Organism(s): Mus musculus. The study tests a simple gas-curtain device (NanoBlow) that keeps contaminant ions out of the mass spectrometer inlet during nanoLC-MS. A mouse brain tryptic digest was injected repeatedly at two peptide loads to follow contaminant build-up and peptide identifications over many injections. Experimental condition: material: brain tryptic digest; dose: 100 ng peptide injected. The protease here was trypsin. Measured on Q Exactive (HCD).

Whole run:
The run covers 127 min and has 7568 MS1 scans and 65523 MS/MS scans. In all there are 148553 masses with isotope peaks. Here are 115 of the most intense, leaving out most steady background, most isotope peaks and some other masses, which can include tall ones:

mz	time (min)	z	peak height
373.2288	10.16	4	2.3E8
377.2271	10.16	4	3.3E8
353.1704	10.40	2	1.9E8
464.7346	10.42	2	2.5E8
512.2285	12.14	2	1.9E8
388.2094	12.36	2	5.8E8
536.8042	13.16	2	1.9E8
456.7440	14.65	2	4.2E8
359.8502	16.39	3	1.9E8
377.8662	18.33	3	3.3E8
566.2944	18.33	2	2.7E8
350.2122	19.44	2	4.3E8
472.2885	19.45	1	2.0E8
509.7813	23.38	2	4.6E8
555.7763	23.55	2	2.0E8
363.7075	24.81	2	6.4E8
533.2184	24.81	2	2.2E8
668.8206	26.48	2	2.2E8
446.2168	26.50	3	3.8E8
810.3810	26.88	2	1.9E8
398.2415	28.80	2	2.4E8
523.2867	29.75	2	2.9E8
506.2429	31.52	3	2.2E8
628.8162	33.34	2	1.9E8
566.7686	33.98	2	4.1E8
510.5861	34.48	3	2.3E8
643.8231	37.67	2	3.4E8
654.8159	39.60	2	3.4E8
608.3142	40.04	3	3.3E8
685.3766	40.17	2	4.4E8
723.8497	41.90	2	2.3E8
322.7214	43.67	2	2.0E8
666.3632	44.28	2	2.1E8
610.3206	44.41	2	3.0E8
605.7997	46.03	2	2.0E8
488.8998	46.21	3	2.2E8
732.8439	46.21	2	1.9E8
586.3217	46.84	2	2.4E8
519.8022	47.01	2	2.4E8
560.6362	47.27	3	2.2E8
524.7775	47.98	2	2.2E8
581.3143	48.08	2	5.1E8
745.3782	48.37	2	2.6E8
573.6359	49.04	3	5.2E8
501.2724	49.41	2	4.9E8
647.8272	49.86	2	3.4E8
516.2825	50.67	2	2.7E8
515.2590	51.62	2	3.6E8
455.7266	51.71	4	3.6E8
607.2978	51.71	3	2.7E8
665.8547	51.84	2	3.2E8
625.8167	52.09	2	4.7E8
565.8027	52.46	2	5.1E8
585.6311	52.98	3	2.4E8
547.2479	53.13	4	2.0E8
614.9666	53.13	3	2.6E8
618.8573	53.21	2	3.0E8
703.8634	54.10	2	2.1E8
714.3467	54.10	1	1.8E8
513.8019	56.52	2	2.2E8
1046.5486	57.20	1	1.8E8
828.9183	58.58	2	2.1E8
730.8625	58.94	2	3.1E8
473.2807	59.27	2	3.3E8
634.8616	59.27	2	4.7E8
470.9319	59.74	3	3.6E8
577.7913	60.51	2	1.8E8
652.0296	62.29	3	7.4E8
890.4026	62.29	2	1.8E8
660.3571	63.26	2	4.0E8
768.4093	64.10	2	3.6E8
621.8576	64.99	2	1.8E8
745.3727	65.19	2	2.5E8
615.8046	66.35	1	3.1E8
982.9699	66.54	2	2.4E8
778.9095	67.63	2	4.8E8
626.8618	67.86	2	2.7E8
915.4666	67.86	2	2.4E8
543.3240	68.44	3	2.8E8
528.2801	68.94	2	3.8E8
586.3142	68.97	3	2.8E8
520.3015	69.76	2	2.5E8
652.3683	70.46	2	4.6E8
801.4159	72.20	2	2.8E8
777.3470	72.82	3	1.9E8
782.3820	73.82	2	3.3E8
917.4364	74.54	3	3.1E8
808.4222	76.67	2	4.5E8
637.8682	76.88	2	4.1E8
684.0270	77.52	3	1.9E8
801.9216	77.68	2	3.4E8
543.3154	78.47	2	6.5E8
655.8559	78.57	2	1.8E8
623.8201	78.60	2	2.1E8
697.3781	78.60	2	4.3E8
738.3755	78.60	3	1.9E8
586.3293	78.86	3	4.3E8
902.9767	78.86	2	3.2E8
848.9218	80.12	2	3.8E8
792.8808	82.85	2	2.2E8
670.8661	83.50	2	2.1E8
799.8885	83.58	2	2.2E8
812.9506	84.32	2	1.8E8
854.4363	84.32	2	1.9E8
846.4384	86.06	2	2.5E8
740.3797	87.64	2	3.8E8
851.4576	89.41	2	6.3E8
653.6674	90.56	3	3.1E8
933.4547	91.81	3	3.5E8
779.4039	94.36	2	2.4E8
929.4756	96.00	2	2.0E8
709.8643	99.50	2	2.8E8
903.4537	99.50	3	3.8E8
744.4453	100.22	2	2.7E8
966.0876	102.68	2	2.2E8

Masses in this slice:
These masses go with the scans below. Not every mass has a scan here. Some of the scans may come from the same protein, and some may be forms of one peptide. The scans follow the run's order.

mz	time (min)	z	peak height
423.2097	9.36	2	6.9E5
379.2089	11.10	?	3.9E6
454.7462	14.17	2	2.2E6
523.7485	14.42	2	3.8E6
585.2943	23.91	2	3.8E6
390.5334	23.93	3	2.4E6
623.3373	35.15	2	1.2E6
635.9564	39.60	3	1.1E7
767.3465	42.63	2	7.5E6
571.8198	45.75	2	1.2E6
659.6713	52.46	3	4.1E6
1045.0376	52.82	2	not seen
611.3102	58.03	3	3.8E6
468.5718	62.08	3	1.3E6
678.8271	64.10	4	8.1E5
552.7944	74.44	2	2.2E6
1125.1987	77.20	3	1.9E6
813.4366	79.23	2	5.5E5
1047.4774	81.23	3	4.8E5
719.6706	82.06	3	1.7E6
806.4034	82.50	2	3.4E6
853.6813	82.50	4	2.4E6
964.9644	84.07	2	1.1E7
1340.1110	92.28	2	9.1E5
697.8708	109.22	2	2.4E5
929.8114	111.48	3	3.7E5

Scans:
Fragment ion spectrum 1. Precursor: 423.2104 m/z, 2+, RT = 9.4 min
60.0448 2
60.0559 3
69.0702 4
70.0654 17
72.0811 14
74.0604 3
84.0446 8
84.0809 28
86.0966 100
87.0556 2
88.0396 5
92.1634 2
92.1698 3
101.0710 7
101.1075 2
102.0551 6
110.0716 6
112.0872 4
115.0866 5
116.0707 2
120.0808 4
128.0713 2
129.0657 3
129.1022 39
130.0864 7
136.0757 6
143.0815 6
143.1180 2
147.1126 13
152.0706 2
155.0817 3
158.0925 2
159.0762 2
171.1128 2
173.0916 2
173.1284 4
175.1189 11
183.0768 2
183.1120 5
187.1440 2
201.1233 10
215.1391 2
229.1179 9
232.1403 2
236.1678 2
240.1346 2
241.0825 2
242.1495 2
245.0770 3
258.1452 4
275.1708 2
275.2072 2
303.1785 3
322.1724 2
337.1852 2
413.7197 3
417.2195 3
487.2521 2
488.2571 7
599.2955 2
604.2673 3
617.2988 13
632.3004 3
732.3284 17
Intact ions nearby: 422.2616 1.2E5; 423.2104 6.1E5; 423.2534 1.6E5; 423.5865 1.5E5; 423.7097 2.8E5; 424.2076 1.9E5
Ions assigned:
ion	m/z
imm. E-18	84.0446
imm. L/I	86.0966
imm. N	87.0556
imm. D	88.0396
imm. Q	101.0710
imm. E	102.0551
imm. R-17	112.0872
y1-17	158.0925
y1	175.1189
a2	201.1233
b2	229.1179
internal DE	245.0770
y2	303.1785
y3	417.2195
y4	488.2571
y5	617.2988
y6	732.3284
ID: IDEANQR
Posterior probability: 99%
Source protein: Synaptosomal-associated protein 25 (Snap25, P60879)

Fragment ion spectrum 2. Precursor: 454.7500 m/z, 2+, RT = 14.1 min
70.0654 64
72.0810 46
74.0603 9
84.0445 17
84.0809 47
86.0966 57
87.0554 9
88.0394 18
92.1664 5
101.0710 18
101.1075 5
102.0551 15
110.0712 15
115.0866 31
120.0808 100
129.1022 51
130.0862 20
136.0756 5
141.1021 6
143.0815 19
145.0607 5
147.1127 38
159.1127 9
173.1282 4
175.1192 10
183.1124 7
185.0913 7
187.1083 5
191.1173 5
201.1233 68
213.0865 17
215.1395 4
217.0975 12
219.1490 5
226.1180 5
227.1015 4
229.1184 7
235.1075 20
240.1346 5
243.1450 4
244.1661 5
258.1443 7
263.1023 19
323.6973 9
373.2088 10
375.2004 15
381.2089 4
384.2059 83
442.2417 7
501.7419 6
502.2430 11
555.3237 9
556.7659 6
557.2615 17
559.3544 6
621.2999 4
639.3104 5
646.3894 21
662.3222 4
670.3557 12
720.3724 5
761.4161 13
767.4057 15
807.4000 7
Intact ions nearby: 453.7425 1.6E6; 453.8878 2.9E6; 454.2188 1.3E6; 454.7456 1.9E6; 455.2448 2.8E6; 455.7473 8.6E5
Ions assigned:
ion	m/z
imm. K-17	84.0809
imm. L/I	86.0966
imm. N	87.0554
imm. D	88.0394
imm. K	101.1075
imm. F	120.0808
y1-18	129.1022
y1-17	130.0862
y1	147.1127
a2	235.1075
internal SGL-18	240.1346
internal SGL	258.1443
b2	263.1023
y6^2	323.6973
y7^2	381.2089
y5	559.3544
y6	646.3894
y7	761.4161
ID: FDSGLNKK
Posterior probability: 99%
Source protein: Sodium/potassium-transporting ATPase subunit beta-3 (Atp1b3, P97370)

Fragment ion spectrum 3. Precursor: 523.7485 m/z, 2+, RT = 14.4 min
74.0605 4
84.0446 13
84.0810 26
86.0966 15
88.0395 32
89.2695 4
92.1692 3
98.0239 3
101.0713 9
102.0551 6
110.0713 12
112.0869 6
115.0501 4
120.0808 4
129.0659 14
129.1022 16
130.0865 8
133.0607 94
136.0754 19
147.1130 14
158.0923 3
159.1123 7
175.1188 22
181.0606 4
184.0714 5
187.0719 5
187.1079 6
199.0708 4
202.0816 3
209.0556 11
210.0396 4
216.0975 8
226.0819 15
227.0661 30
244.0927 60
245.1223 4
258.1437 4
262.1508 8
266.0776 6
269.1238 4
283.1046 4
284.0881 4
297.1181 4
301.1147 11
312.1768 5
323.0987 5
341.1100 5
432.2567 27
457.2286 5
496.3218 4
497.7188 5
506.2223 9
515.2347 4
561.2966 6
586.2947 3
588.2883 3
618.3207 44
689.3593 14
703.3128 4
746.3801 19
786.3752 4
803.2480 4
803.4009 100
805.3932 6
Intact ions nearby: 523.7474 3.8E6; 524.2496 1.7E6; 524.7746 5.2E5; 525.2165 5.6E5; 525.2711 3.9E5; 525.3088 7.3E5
Ions assigned:
ion	m/z
imm. E-18	84.0446
imm. L/I	86.0966
a1	88.0395
imm. Q	101.0713
imm. E	102.0551
imm. R-17	112.0869
internal GG	115.0501
internal GA	129.0659
y1-17	158.0923
y1	175.1188
internal GE	187.0719
a2	216.0975
b2-18	226.0819
b2-17	227.0661
b2	244.0927
y2-17	245.1223
internal GLS	258.1437
y2	262.1508
b3-18	283.1046
b3-17	284.0881
b3	301.1147
b4-17	341.1100
y4	432.2567
y10-18^2	457.2286
p-17^2	515.2347
y5	561.2966
y6	618.3207
y7	689.3593
y8	746.3801
y9-17	786.3752
y9	803.4009
ID: DQGGAGEGLSR
Posterior probability: 99%
Source protein: Microtubule-associated protein 2 (Map2, P20357)

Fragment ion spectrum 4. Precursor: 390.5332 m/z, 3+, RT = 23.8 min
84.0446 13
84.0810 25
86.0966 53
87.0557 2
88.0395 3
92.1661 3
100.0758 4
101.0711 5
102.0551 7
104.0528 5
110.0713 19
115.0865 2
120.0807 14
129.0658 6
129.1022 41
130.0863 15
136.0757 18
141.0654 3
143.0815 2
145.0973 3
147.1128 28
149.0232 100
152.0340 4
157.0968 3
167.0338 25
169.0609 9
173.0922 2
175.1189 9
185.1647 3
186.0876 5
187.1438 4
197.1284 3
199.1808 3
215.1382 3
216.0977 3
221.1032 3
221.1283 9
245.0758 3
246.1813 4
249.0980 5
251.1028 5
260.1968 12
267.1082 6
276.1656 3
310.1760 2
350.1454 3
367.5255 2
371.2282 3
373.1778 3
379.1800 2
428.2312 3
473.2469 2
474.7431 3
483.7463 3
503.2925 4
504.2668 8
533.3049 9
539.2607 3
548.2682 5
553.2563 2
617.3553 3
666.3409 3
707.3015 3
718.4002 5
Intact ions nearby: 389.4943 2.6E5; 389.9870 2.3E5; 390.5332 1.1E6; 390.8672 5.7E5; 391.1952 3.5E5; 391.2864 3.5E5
Ions assigned:
ion	m/z
imm. E-18	84.0446
imm. K-17	84.0810
imm. L/I	86.0966
imm. D	88.0395
imm. Q	101.0711
imm. E	102.0551
imm. H	110.0713
y1-18	129.1022
y1-17	130.0863
y1	147.1128
b2-17	169.0609
b2	186.0876
y2	260.1968
y3-18	371.2282
y7^2	428.2312
y8-18^2	483.7463
y4	504.2668
y9-17^2	548.2682
y5	617.3553
y6	718.4002
ID: GQEHTIDELK
Posterior probability: 99%
Source protein: Microtubule-associated protein 2 (Map2, P20357)

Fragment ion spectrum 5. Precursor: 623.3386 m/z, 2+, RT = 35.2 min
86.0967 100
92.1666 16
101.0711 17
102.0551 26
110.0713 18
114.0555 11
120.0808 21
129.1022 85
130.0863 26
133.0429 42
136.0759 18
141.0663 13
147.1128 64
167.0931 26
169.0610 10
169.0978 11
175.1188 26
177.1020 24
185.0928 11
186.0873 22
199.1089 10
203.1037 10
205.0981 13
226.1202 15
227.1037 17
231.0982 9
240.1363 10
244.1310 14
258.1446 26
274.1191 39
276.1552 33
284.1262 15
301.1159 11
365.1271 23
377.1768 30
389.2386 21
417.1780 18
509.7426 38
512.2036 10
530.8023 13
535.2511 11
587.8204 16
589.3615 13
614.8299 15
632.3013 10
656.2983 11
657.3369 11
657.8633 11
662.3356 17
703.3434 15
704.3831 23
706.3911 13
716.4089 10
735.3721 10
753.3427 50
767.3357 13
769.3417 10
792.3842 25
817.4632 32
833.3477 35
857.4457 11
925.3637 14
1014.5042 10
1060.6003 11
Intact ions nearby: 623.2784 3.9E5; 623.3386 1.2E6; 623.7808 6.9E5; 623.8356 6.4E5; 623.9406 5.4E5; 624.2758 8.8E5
Ions assigned:
ion	m/z
imm. L/I	86.0967
imm. E	102.0551
y1-18	129.1022
y1-17	130.0863
y1	147.1128
b2-17	169.0610
b2	186.0873
y2-18	258.1446
y2	276.1552
b3	301.1159
y3	389.2386
y9^2	530.8023
y10^2	587.8204
y5	589.3615
p-17^2	614.8299
y6	704.3831
y7	817.4632
b8	857.4457
y9	1060.6003
ID: ANDKLDTVLEK
Posterior probability: 99%
Source protein: Microtubule-associated protein 2 (Map2, P20357)

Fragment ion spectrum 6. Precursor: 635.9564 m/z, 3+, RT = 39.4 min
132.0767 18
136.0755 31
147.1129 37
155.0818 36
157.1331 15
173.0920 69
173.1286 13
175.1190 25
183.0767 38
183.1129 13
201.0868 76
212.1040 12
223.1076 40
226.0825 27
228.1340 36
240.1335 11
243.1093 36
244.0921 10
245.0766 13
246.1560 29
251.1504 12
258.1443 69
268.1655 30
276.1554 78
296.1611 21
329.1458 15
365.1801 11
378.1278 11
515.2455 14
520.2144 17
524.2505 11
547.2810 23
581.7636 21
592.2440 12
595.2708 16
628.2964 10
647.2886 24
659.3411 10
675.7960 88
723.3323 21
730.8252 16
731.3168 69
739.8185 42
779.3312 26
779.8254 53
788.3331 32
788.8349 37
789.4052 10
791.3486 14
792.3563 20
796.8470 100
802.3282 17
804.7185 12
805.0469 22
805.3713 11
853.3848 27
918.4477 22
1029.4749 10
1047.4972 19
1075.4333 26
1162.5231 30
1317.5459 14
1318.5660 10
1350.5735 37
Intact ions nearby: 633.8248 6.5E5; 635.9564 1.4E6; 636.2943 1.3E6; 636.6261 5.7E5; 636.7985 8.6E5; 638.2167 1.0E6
Ions assigned:
ion	m/z
y1	147.1129
a2	173.0920
b2-18	183.0767
b2	201.0868
internal IN	228.1340
internal NQ	243.1093
internal DE	245.0766
y2-18	258.1443
y2	276.1554
b3-18	296.1611
y8-18^2	515.2455
y8^2	524.2505
y4	547.2810
y9^2	581.7636
y10^2	647.2886
y11^2	675.7960
y12-18^2	730.8252
y12-17^2	731.3168
y12^2	739.8185
y13-17^2	788.3331
y13-17^2 iso1	788.8349
y6	789.4052
y13^2	796.8470
y14^2	853.3848
y7	918.4477
y8-18	1029.4749
y8	1047.4972
y9	1162.5231
y11	1350.5735
ID: EAINQGMDEELERDEK
Posterior probability: 99%
Source protein: Pyruvate dehydrogenase E1 component subunit beta, mitochondrial (Pdhb, Q9D051)

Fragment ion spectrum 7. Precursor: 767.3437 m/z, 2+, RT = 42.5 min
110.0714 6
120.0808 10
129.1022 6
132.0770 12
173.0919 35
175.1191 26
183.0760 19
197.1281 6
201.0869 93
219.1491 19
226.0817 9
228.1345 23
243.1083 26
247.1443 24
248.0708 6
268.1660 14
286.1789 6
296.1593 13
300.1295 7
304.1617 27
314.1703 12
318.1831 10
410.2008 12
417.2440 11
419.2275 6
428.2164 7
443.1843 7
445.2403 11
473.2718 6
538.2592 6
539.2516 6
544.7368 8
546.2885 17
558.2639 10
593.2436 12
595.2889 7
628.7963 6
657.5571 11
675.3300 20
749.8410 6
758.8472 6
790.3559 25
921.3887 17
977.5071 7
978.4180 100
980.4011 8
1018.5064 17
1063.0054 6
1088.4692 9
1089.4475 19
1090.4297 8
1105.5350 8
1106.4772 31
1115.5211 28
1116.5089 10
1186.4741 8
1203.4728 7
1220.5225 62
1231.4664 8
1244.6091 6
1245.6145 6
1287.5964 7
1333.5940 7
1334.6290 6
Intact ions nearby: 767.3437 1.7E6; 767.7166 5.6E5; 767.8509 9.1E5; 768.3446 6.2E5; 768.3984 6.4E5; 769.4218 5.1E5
Compared with scan 6, the neutral mass is about 372.17 Da lighter. The peaks in common include scan 6's b2. Shifted by that mass: that scan's y8 to 675.3300 (y5 here), y9 to 790.3559 (y6 here), y11 to 978.4180 (y8 here).
Ions assigned:
ion	m/z
a2	173.0919
y1	175.1191
b2-18	183.0760
b2	201.0869
internal IN	228.1345
internal NQ	243.1083
a3	286.1789
b3-18	296.1593
internal NQG	300.1295
y2	304.1617
b3	314.1703
b4-18	410.2008
y3	417.2440
b4	428.2164
b5-18	538.2592
b5-17	539.2516
y9-18^2	544.7368
y4	546.2885
b6-18	595.2889
y5	675.3300
y6	790.3559
y7	921.3887
y8	978.4180
y9-18	1088.4692
y9-17	1089.4475
y9	1106.4772
y10	1220.5225
y11	1333.5940
ID: EAINQGMDEELER
Posterior probability: 99%
Source protein: Pyruvate dehydrogenase E1 component subunit beta, mitochondrial (Pdhb, Q9D051)

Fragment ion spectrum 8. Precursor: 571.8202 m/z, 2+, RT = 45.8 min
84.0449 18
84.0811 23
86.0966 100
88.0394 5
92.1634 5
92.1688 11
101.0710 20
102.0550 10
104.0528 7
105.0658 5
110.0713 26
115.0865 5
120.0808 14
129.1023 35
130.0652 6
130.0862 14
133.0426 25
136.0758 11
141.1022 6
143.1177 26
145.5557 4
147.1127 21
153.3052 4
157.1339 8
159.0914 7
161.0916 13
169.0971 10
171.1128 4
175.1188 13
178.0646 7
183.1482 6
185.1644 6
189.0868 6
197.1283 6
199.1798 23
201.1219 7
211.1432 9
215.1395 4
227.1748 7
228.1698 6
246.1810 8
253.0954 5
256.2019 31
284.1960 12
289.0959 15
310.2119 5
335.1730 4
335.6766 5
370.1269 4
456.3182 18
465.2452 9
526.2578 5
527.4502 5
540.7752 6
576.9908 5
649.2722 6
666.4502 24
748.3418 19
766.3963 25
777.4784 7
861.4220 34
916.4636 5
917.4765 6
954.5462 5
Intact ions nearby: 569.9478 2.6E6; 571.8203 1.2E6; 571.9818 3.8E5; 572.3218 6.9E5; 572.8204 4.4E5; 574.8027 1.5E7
Ions assigned:
ion	m/z
imm. Q-17	84.0449
imm. K-17	84.0811
imm. L/I	86.0966
imm. Q	101.0710
y1-18	129.1023
y1-17	130.0862
imm. C(cam)	133.0426
y1	147.1127
a2	161.0916
b2	189.0868
y2-18	228.1698
y2	246.1810
internal PIV	310.2119
y4	456.3182
y6	666.4502
y8	954.5462
ID: TSC(+57.02)QPIPIVK
Posterior probability: 99%
Source protein: Metabotropic glutamate receptor 4 (Grm4, Q68EF4)

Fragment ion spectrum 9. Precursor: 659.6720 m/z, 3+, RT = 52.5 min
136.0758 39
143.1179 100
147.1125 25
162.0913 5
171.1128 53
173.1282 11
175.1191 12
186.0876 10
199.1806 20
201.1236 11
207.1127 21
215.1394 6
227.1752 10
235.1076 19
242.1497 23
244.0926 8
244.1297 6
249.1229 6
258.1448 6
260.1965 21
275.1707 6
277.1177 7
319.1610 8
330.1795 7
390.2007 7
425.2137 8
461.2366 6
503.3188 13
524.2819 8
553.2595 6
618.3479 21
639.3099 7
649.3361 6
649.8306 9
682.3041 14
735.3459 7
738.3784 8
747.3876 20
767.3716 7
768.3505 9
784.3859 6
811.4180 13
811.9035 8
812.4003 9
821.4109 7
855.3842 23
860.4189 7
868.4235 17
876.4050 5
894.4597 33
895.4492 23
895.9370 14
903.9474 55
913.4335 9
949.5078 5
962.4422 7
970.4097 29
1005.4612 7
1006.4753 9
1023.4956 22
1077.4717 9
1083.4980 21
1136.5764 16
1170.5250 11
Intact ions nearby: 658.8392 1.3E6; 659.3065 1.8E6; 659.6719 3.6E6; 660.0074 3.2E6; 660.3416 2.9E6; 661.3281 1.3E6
Ions assigned:
ion	m/z
a2	143.1179
y1	147.1125
b2	171.1128
internal AN	186.0876
y4-17^2	215.1394
b3	242.1497
internal QD	244.0926
internal DK	244.1297
internal EF-28	249.1229
y2	260.1965
internal EF	277.1177
internal LEF	390.2007
y5	503.3188
y6	618.3479
y7	747.3876
y15^2	868.4235
y8	894.4597
y16^2	903.9474
y9-17	1006.4753
y9	1023.4956
y10	1136.5764
ID: AVANNQDKLEFEDGSVLK
Posterior probability: 99%
Source protein: Ubiquitin carboxyl-terminal hydrolase isozyme L1 (Uchl1, Q9R0P9)

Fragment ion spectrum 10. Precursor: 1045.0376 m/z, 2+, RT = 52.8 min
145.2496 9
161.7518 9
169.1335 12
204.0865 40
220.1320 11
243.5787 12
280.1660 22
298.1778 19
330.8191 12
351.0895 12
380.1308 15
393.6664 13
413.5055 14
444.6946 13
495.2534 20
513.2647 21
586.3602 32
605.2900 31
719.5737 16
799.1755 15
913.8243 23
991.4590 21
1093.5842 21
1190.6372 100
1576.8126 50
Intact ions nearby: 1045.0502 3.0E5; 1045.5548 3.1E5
Ions assigned:
ion	m/z
b6-18	495.2534
b6	513.2647
internal PPPPTD	605.2900
y10	1093.5842
y11	1190.6372
y15	1576.8126
ID: GASPVTPSTTPPPPTDPQLTK
Posterior probability: 60%
Source protein: Centrosomal protein of 170 kDa protein B (Cep170b, Q80U49), if the peptide is right

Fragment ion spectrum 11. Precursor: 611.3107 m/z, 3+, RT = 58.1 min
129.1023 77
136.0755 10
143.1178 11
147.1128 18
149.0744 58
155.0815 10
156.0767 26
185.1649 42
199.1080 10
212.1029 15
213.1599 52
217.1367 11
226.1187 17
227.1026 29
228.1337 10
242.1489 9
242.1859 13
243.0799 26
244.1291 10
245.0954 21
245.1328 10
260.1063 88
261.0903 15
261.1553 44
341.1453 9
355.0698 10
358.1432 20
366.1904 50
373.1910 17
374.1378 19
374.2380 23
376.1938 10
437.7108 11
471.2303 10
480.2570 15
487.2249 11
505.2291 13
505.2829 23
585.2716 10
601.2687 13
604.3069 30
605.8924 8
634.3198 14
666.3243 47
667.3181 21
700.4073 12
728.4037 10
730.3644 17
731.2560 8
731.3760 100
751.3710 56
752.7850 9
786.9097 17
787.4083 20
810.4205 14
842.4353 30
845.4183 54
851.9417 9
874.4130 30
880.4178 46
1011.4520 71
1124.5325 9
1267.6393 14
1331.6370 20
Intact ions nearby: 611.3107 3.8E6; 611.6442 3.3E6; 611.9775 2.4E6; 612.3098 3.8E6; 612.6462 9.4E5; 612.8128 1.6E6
Ions assigned:
ion	m/z
y1-18	129.1023
y1	147.1128
internal PE-28	199.1080
internal NP	212.1029
internal ML-28	217.1367
internal PE	227.1026
internal IN	228.1337
internal QL	242.1489
internal LK	242.1859
b2-17	243.0799
y2-17	244.1291
internal PM(+15.99)	245.0954
internal ML	245.1328
b2	260.1063
internal EM	261.0903
y2	261.1553
internal NPE	341.1453
internal PEM	358.1432
y6^2	366.1904
b3	373.1910
internal PM(+15.99)E	374.1378
y3	374.2380
b7^2	437.7108
internal PEML	471.2303
internal PM(+15.99)EI	487.2249
y4	505.2829
internal PEMLN	585.2716
internal PM(+15.99)EIN	601.2687
y5	634.3198
y11^2	666.3243
y12^2	730.3644
y6	731.3760
y13^2	786.9097
y13^2 iso1	787.4083
b7-64	810.4205
y14-17^2	842.4353
y7	845.4183
b7	874.4130
y11-64	1267.6393
y11	1331.6370
ID: MQLKPM(+15.99)EINPEMLNK
Posterior probability: 99%
Source protein: Ubiquitin carboxyl-terminal hydrolase isozyme L1 (Uchl1, Q9R0P9)

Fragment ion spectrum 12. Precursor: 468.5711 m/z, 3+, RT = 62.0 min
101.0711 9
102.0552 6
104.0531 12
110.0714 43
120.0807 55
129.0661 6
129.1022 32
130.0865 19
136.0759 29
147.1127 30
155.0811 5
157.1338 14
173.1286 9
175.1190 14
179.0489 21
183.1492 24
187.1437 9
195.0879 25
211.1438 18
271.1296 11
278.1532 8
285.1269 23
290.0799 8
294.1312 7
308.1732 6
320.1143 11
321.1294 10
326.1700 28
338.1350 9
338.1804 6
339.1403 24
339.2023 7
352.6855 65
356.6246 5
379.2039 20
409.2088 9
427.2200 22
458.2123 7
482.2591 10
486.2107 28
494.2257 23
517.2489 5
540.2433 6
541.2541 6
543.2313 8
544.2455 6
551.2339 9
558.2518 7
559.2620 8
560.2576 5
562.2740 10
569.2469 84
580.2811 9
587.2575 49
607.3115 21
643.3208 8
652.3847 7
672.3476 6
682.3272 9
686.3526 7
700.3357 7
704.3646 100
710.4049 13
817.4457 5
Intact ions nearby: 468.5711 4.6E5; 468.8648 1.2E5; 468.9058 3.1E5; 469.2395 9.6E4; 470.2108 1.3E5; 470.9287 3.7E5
Ions assigned:
ion	m/z
imm. M	104.0531
imm. H	110.0714
imm. F	120.0807
y1-18	129.1022
y1-17	130.0865
y1	147.1127
internal LP-28	183.1492
b2	195.0879
internal LP	211.1438
y2	278.1532
b6-18^2	285.1269
b6^2	294.1312
b4-18	321.1294
internal PLD	326.1700
b4	339.1403
y6^2	352.6855
y3	379.2039
internal PLDT	427.2200
a5	458.2123
b5	486.2107
y4	494.2257
a6	559.2620
b6-18	569.2469
b6	587.2575
y5	607.3115
a7	672.3476
b7-18	682.3272
y6-18	686.3526
b7	700.3357
y6	704.3646
y7	817.4457
ID: HGGSFTLPLDTMK
Posterior probability: 99%
Source protein: Microtubule-associated protein 2 (Map2, P20357)

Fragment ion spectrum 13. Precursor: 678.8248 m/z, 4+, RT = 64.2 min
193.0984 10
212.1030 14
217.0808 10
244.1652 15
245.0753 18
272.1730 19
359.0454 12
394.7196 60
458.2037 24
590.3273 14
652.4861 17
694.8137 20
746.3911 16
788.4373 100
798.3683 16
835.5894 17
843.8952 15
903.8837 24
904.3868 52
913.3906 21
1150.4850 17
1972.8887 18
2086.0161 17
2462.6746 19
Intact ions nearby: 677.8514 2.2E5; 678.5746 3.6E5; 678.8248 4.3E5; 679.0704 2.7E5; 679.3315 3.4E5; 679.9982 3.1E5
Ions assigned:
ion	m/z
y7^2	394.7196
internal C(+57.02)SLP	458.2037
y5	590.3273
b13^2	694.8137
y14^2	746.3911
y7	788.4373
b17-18^2	903.8837
b17-18^2 iso1	904.3868
ID: HGC(+57.02)SLPSALC(+57.02)HPAYADSVPTC(+57.02)VIAK at M+1
Posterior probability: 60%
Source protein: Brain-enriched guanylate kinase-associated protein (Begain, Q68EF6), if the peptide is right

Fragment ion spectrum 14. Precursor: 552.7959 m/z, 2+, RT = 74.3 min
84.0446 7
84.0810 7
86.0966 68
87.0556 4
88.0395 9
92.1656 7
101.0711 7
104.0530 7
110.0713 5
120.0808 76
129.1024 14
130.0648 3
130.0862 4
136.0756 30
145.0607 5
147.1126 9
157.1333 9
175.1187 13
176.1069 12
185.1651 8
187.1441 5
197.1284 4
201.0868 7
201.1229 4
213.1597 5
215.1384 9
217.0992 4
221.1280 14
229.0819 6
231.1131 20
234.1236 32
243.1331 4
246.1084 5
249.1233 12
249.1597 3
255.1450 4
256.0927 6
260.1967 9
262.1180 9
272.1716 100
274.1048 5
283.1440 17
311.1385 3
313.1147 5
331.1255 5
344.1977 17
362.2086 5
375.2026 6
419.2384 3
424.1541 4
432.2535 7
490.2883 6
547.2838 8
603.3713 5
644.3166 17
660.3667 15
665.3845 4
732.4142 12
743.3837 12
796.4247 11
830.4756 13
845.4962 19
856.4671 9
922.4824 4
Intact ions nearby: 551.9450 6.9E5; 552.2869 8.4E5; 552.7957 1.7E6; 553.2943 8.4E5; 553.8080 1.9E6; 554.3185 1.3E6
Ions assigned:
ion	m/z
imm. L/I	86.0966
imm. D	88.0395
imm. F	120.0808
y1	175.1187
internal LV-28	185.1651
internal TL-28	187.1441
internal TL-18	197.1284
internal LV	213.1597
internal TL	215.1384
a2	221.1280
b2-18	231.1131
b2	249.1233
y2-17	255.1450
y2	272.1716
b3-18	344.1977
b3	362.2086
y5	644.3166
y6	743.3837
y7	856.4671
ID: FTLVAWDPR
Posterior probability: 99%
Source protein: Serine hydrolase BPHL (Bphl, Q8R164)

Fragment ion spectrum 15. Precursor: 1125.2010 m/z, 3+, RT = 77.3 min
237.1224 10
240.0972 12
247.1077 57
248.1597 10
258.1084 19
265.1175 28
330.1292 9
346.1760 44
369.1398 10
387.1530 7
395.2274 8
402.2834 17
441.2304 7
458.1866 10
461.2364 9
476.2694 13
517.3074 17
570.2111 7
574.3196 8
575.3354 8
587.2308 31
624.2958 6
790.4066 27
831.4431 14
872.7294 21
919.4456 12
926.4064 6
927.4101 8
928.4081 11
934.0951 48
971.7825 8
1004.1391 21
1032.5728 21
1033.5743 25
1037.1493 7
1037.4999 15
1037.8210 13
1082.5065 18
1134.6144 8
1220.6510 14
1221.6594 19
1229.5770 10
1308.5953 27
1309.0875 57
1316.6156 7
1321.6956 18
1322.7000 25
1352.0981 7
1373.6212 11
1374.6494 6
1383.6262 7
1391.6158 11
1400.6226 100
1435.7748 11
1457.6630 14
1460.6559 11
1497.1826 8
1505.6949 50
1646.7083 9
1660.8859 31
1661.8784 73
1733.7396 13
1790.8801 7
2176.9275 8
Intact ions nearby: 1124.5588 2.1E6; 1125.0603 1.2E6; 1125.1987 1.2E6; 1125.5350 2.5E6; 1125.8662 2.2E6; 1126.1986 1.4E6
Ions assigned:
ion	m/z
a2	237.1224
b2-18	247.1077
b2	265.1175
b3-18	346.1760
internal PLPS	395.2274
y3	402.2834
b4	461.2364
y4	517.3074
b5	574.3196
internal PSPVQD	624.2958
y7	790.4066
y8	919.4456
y29^3	1037.1493
y9	1082.5065
y10	1229.5770
y24^2	1308.5953
y24^2 iso1	1309.0875
y11	1316.6156
y25^2	1352.0981
y12	1373.6212
y26-18^2	1391.6158
y26^2	1400.6226
y13	1460.6559
y28-17^2	1497.1826
y28^2	1505.6949
y15	1646.7083
y16	1733.7396
y20	2176.9275
ID: YTVPLPSPVQDSENLSGESGSFYEGTDDKVR
Posterior probability: 99%
Source protein: Microtubule-associated protein 2 (Map2, P20357)
Likely interfering peptide: AEEQEPELTSTPNFVVEVTK (2+, m/z 1124.05): y2 248.1597, b3 330.1292, b4 458.1866, y4 476.2694, y5 575.3354, b5 587.2308, b8 926.4064, y9 1032.5728, y11 1220.6510, y12 1321.6956

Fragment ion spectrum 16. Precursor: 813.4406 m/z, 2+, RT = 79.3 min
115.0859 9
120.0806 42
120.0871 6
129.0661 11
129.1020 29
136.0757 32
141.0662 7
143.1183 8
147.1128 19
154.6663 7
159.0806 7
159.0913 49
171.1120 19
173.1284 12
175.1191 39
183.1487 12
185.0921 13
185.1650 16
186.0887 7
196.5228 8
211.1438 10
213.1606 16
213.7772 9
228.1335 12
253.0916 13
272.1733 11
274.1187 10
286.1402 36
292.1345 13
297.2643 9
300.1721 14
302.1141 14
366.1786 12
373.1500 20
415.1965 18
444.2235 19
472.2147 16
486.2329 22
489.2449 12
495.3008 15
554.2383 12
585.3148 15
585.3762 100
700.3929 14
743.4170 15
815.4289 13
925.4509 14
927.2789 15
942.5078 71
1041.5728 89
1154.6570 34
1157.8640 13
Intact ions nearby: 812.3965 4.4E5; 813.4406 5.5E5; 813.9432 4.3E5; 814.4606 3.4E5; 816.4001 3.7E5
Ions assigned:
ion	m/z
a2	143.1183
imm. W	159.0913
b2	171.1120
y1	175.1191
internal PS	185.0921
internal LV-28	185.1650
internal LV	213.1606
internal VQ	228.1335
internal DW-28	274.1187
b3	286.1402
internal WL	300.1721
internal DW	302.1141
internal ADW	373.1500
internal DWL	415.1965
a4	444.2235
b4	472.2147
internal ADWL	486.2329
b5	585.3148
y5	585.3762
y6	700.3929
y8	942.5078
y9	1041.5728
y10	1154.6570
ID: VADWLVQNDPSLLR
Posterior probability: 99%
Source protein: Centrosomal protein of 170 kDa protein B (Cep170b, Q80U49)

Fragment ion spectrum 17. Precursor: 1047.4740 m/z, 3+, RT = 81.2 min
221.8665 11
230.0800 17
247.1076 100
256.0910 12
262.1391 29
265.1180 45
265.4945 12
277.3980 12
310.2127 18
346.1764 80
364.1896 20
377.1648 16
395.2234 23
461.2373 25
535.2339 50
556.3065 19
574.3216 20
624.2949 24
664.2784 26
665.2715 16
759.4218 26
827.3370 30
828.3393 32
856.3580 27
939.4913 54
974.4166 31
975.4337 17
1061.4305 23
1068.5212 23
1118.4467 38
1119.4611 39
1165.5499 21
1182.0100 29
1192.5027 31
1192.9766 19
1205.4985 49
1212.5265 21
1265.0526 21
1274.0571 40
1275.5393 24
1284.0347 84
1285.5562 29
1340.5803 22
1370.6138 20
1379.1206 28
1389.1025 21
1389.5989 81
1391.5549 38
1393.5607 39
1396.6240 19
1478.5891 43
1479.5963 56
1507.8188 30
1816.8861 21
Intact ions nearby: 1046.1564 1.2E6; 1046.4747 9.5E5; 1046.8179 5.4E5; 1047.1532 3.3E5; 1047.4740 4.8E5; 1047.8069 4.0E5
Against scan 15, the neutral mass is about 233.18 Da lighter. Shared peaks include scan 15's b2, b4 and b5. Shifted by that mass, divided by the ion's charge: scan 15's y26^2 to 1284.0347 (y24^2 here), y28^2 to 1389.1025 (y26^2 here).
Ions assigned:
ion	m/z
b2-18	247.1076
y2	262.1391
b2	265.1180
internal VPL	310.2127
b3-18	346.1764
b3	364.1896
y3	377.1648
b4	461.2373
y5	535.2339
b5-18	556.3065
b5	574.3216
y6	664.2784
y7	827.3370
y7 iso1	828.3393
y8	974.4166
y9	1061.4305
y10	1118.4467
y11	1205.4985
y24-17^2	1275.5393
y24^2	1284.0347
y25^2	1340.5803
y26^2	1389.1025
y13	1391.5549
y14	1478.5891
y14 iso1	1479.5963
ID: YTVPLPSPVQDSENLSGESGSFYEGTDDK with a sodium ion in place of a proton (+21.982 Da) (unlocalised)
Posterior probability: 90%
Source protein: Microtubule-associated protein 2 (Map2, P20357)

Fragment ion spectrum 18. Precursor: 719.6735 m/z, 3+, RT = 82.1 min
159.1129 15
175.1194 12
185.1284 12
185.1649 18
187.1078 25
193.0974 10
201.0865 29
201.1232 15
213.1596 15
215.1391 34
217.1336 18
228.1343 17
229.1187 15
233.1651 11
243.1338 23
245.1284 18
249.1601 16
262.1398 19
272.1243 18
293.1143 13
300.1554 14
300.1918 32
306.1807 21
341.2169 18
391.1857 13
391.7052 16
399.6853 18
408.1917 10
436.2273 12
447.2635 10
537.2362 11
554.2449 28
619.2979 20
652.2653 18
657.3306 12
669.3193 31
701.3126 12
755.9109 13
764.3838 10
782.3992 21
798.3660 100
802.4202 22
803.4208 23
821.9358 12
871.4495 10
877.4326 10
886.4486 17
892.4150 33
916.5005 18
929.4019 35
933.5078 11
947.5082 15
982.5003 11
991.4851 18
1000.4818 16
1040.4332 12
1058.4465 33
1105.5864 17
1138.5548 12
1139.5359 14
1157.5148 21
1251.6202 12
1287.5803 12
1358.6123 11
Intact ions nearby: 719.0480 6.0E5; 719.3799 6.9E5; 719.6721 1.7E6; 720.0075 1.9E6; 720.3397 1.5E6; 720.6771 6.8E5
Ions assigned:
ion	m/z
a2	215.1391
b2	243.1338
y2	262.1398
b3	300.1554
y3	391.1857
y6^2	399.6853
internal PFY	408.1917
internal PFYE	537.2362
y4	554.2449
b8-18	669.3193
y5	701.3126
b9-18	782.3992
y6	798.3660
b10	871.4495
y7	929.4019
b11	1000.4818
y8-18	1040.4332
y8	1058.4465
y9	1157.5148
ID: LEGAGSATIAEVEMPFYEDK
Posterior probability: 99%
Source protein: Microtubule-associated protein 2 (Map2, P20357)

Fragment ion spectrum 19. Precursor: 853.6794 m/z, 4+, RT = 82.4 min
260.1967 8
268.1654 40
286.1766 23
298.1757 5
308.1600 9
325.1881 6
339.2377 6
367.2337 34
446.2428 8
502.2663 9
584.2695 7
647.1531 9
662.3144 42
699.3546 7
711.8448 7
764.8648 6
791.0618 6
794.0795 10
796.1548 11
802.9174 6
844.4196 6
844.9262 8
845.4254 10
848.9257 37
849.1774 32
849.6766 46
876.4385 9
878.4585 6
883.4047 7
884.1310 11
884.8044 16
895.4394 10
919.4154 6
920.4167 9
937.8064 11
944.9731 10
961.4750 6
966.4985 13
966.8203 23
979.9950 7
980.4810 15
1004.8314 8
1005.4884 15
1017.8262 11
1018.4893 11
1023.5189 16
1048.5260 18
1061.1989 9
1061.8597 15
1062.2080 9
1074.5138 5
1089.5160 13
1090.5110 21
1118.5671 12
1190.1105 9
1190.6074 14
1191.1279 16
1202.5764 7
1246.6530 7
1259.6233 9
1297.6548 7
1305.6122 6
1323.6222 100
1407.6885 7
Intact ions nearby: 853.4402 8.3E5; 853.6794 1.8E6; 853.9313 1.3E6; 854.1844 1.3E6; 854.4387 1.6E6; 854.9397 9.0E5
Ions assigned:
ion	m/z
y2	260.1967
b3-18	325.1881
b6-17	584.2695
y22^3	794.0795
b16-18^2	802.9174
p-18^4	849.1774
y8-18	876.4385
y16^2	895.4394
y26^3	937.8064
y17^2	944.9731
b19^2	961.4750
y27^3	966.8203
y18^2	980.4810
y28^3	1004.8314
y9-18	1005.4884
b29^3	1018.4893
y9	1023.5189
b21^2	1074.5138
b11	1089.5160
y10-18	1118.5671
y22^2	1190.6074
b12	1202.5764
y11-18	1246.6530
b24^2	1259.6233
y24^2	1297.6548
ID: QTIGNSC(+57.02)GTIGLIHAVANNQ(-17.03)DKLEFEDGSVLK
Posterior probability: 25%
Alternatives: QTIGNSC(+57.02)GTIGLIHAVANN(-17.03)QDKLEFEDGSVLK - 25%; QTIGNSC(+57.02)GTIGLIHAVAN(-17.03)NQDKLEFEDGSVLK - 25%
Same sequence; the site is what is uncertain.
Source protein: Ubiquitin carboxyl-terminal hydrolase isozyme L1 (Uchl1, Q9R0P9), if the peptide is right

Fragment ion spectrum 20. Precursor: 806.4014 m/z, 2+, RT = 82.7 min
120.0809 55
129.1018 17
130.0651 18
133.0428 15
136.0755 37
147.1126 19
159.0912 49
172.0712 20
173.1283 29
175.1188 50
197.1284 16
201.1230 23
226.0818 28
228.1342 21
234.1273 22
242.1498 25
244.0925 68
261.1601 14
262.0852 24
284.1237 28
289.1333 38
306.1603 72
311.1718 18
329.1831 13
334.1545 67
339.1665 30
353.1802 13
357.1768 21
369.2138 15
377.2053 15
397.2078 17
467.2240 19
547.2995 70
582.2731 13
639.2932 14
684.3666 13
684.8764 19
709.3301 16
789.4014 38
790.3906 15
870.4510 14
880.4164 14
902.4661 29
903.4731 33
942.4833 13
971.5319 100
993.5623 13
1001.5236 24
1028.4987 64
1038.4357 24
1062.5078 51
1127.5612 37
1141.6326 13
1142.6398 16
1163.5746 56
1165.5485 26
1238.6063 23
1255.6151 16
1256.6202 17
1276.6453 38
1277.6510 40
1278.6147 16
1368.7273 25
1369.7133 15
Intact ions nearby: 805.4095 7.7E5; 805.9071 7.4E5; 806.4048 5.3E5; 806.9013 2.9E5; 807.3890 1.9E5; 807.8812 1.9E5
Ions assigned:
ion	m/z
imm. F	120.0809
y1-18	129.1018
y1	147.1126
b2-18	226.0818
b2	244.0925
a3	329.1831
b3-18	339.1665
b3	357.1768
y3	377.2053
b4-18	467.2240
y8	1028.4987
y9	1127.5612
y10-17	1238.6063
y10	1255.6151
y10 iso1	1256.6202
ID: ENIQVFDFELTEK
Posterior probability: 99%
Source protein: 1,5-anhydro-D-fructose reductase (Akr1e2, Q9DCT1)

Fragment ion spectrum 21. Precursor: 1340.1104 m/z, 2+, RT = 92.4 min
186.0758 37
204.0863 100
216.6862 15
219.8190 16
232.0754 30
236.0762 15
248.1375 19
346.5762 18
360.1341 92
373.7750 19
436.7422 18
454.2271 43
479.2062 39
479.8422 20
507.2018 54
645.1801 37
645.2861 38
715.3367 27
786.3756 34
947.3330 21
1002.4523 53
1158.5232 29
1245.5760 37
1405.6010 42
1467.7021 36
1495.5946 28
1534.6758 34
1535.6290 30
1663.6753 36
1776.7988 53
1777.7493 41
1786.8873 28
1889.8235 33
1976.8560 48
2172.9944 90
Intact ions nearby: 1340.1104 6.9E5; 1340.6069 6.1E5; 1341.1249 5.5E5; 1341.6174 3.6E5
Ions assigned:
ion	m/z
b2	232.0754
b3	360.1341
y4	454.2271
a4	479.2062
b4	507.2018
y6	715.3367
y7	786.3756
y9	1002.4523
y11	1158.5232
y12	1245.5760
y13	1405.6010
y14	1534.6758
y15	1663.6753
y16	1776.7988
y17	1889.8235
y18	1976.8560
y20	2172.9944
ID: AC(+57.02)QFPVSLLEEC(+57.02)SGVTDANFGYSK
Posterior probability: 99%
Source protein: Sodium/potassium-transporting ATPase subunit beta-3 (Atp1b3, P97370)

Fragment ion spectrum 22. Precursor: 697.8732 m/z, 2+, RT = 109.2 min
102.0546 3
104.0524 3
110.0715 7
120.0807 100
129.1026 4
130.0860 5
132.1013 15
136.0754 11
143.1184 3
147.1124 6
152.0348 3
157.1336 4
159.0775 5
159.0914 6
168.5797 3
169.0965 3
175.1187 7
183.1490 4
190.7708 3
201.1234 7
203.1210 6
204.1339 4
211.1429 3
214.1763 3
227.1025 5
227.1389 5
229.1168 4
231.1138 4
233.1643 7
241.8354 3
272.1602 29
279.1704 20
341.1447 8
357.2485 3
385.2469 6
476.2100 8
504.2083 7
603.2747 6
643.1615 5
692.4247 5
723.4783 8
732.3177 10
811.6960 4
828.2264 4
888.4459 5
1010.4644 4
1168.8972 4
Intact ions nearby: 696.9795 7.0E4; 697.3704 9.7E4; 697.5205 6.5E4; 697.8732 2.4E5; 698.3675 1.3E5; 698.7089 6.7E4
Ions assigned:
ion	m/z
imm. E	102.0546
imm. F	120.0807
y1	132.1013
imm. Y	136.0754
b2	159.0775
internal IP-28	183.1490
internal VE-28	201.1234
internal IP	211.1429
internal PE	227.1025
internal VE	229.1168
b3	272.1602
y2	279.1704
internal PEN	341.1447
a4	357.2485
b4	385.2469
internal PENY	504.2083
internal PENYV	603.2747
internal PENYVE	732.3177
b8	888.4459
y8	1010.4644
ID: TGLIPENYVEFL
Posterior probability: 90%
Source protein: Rho GTPase-activating protein 26 (Arhgap26, Q6ZQ82)

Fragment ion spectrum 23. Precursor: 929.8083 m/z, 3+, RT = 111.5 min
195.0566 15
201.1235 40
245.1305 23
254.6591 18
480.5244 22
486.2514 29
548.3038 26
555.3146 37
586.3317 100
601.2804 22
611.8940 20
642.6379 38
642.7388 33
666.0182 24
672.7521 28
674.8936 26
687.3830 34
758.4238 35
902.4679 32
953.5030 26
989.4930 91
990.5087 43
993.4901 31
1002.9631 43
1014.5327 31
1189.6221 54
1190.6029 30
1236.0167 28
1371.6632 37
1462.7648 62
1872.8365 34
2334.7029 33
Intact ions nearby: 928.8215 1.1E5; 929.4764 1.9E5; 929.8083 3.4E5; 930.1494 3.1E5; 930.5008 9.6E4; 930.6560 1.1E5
Ions assigned:
ion	m/z
b2	201.1235
b5	486.2514
y5	586.3317
b6	601.2804
y6	687.3830
y8	902.4679
y9	989.4930
y11	1189.6221
b13	1371.6632
ID: LSADVDPLSVQMDLLSLSSQTPSLNR at M+1
Posterior probability: 70%
Alternatives: LSADVDPLSVQ(+0.98)MDLLSLSSQTPSLNR - 20%
Deamidation and a 13C precursor both add about 1 Da.
Source protein: Prickle-like protein 2 (Prickle2, Q80Y24)

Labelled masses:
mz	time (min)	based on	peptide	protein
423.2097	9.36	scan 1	IDEANQR	Snap25
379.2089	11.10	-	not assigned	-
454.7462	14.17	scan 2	FDSGLNKK	Atp1b3
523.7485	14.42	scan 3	DQGGAGEGLSR	Map2
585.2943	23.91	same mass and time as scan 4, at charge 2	GQEHTIDELK	Map2
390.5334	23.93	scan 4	GQEHTIDELK	Map2
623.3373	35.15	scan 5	ANDKLDTVLEK	Map2
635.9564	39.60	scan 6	EAINQGMDEELERDEK	Pdhb
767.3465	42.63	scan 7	EAINQGMDEELER	Pdhb
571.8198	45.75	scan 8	TSC(+57.02)QPIPIVK	Grm4
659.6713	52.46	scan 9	AVANNQDKLEFEDGSVLK	Uchl1
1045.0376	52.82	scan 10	GASPVTPSTTPPPPTDPQLTK (uncertain)	Cep170b, if the peptide is right
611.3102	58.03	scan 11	MQLKPM(+15.99)EINPEMLNK	Uchl1
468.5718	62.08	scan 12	HGGSFTLPLDTMK	Map2
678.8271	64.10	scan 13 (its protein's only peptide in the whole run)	HGC(+57.02)SLPSALC(+57.02)HPAYADSVPTC(+57.02)VIAK at M+1 (uncertain)	Begain, if the peptide is right (rests on one peptide)
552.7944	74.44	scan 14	FTLVAWDPR	Bphl
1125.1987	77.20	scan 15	YTVPLPSPVQDSENLSGESGSFYEGTDDKVR	Map2
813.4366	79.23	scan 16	VADWLVQNDPSLLR	Cep170b
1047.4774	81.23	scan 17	YTVPLPSPVQDSENLSGESGSFYEGTDDK + a sodium ion in place of a proton (+21.982 Da) (site open)	Map2
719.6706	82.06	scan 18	LEGAGSATIAEVEMPFYEDK	Map2
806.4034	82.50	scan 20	ENIQVFDFELTEK	Akr1e2
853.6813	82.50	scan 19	QTIGNSC(+57.02)GTIGLIHAVANNQ(-17.03)DKLEFEDGSVLK (only a guess)	Uchl1, if the peptide is right
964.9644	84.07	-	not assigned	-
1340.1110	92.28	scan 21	AC(+57.02)QFPVSLLEEC(+57.02)SGVTDANFGYSK	Atp1b3
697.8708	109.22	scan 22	TGLIPENYVEFL	Arhgap26
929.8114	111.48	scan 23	LSADVDPLSVQMDLLSLSSQTPSLNR at M+1 (uncertain)	Prickle2

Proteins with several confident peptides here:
- Scans 2 and 21: 2 peptides of Sodium/potassium-transporting ATPase subunit beta-3 (Atp1b3, P97370). These scans cover residues 143-166 and 236-243 of its 278 residues.
- Scans 3, 4, 5, 12, 15, 17 and 18: 7 peptides of Microtubule-associated protein 2 (Map2, P20357). These scans cover residues 33-43, 316-328, 484-493, 545-564, 877-907 and 958-968 of its 1828 residues.
- Scans 6 and 7: 2 peptides of Pyruvate dehydrogenase E1 component subunit beta, mitochondrial (Pdhb, Q9D051). These scans cover residues 37-52 of its 359 residues.
- Scans 9 and 11: 2 peptides of Ubiquitin carboxyl-terminal hydrolase isozyme L1 (Uchl1, Q9R0P9). These scans cover residues 1-15 and 98-115 of its 223 residues. Scan 19 may belong here too.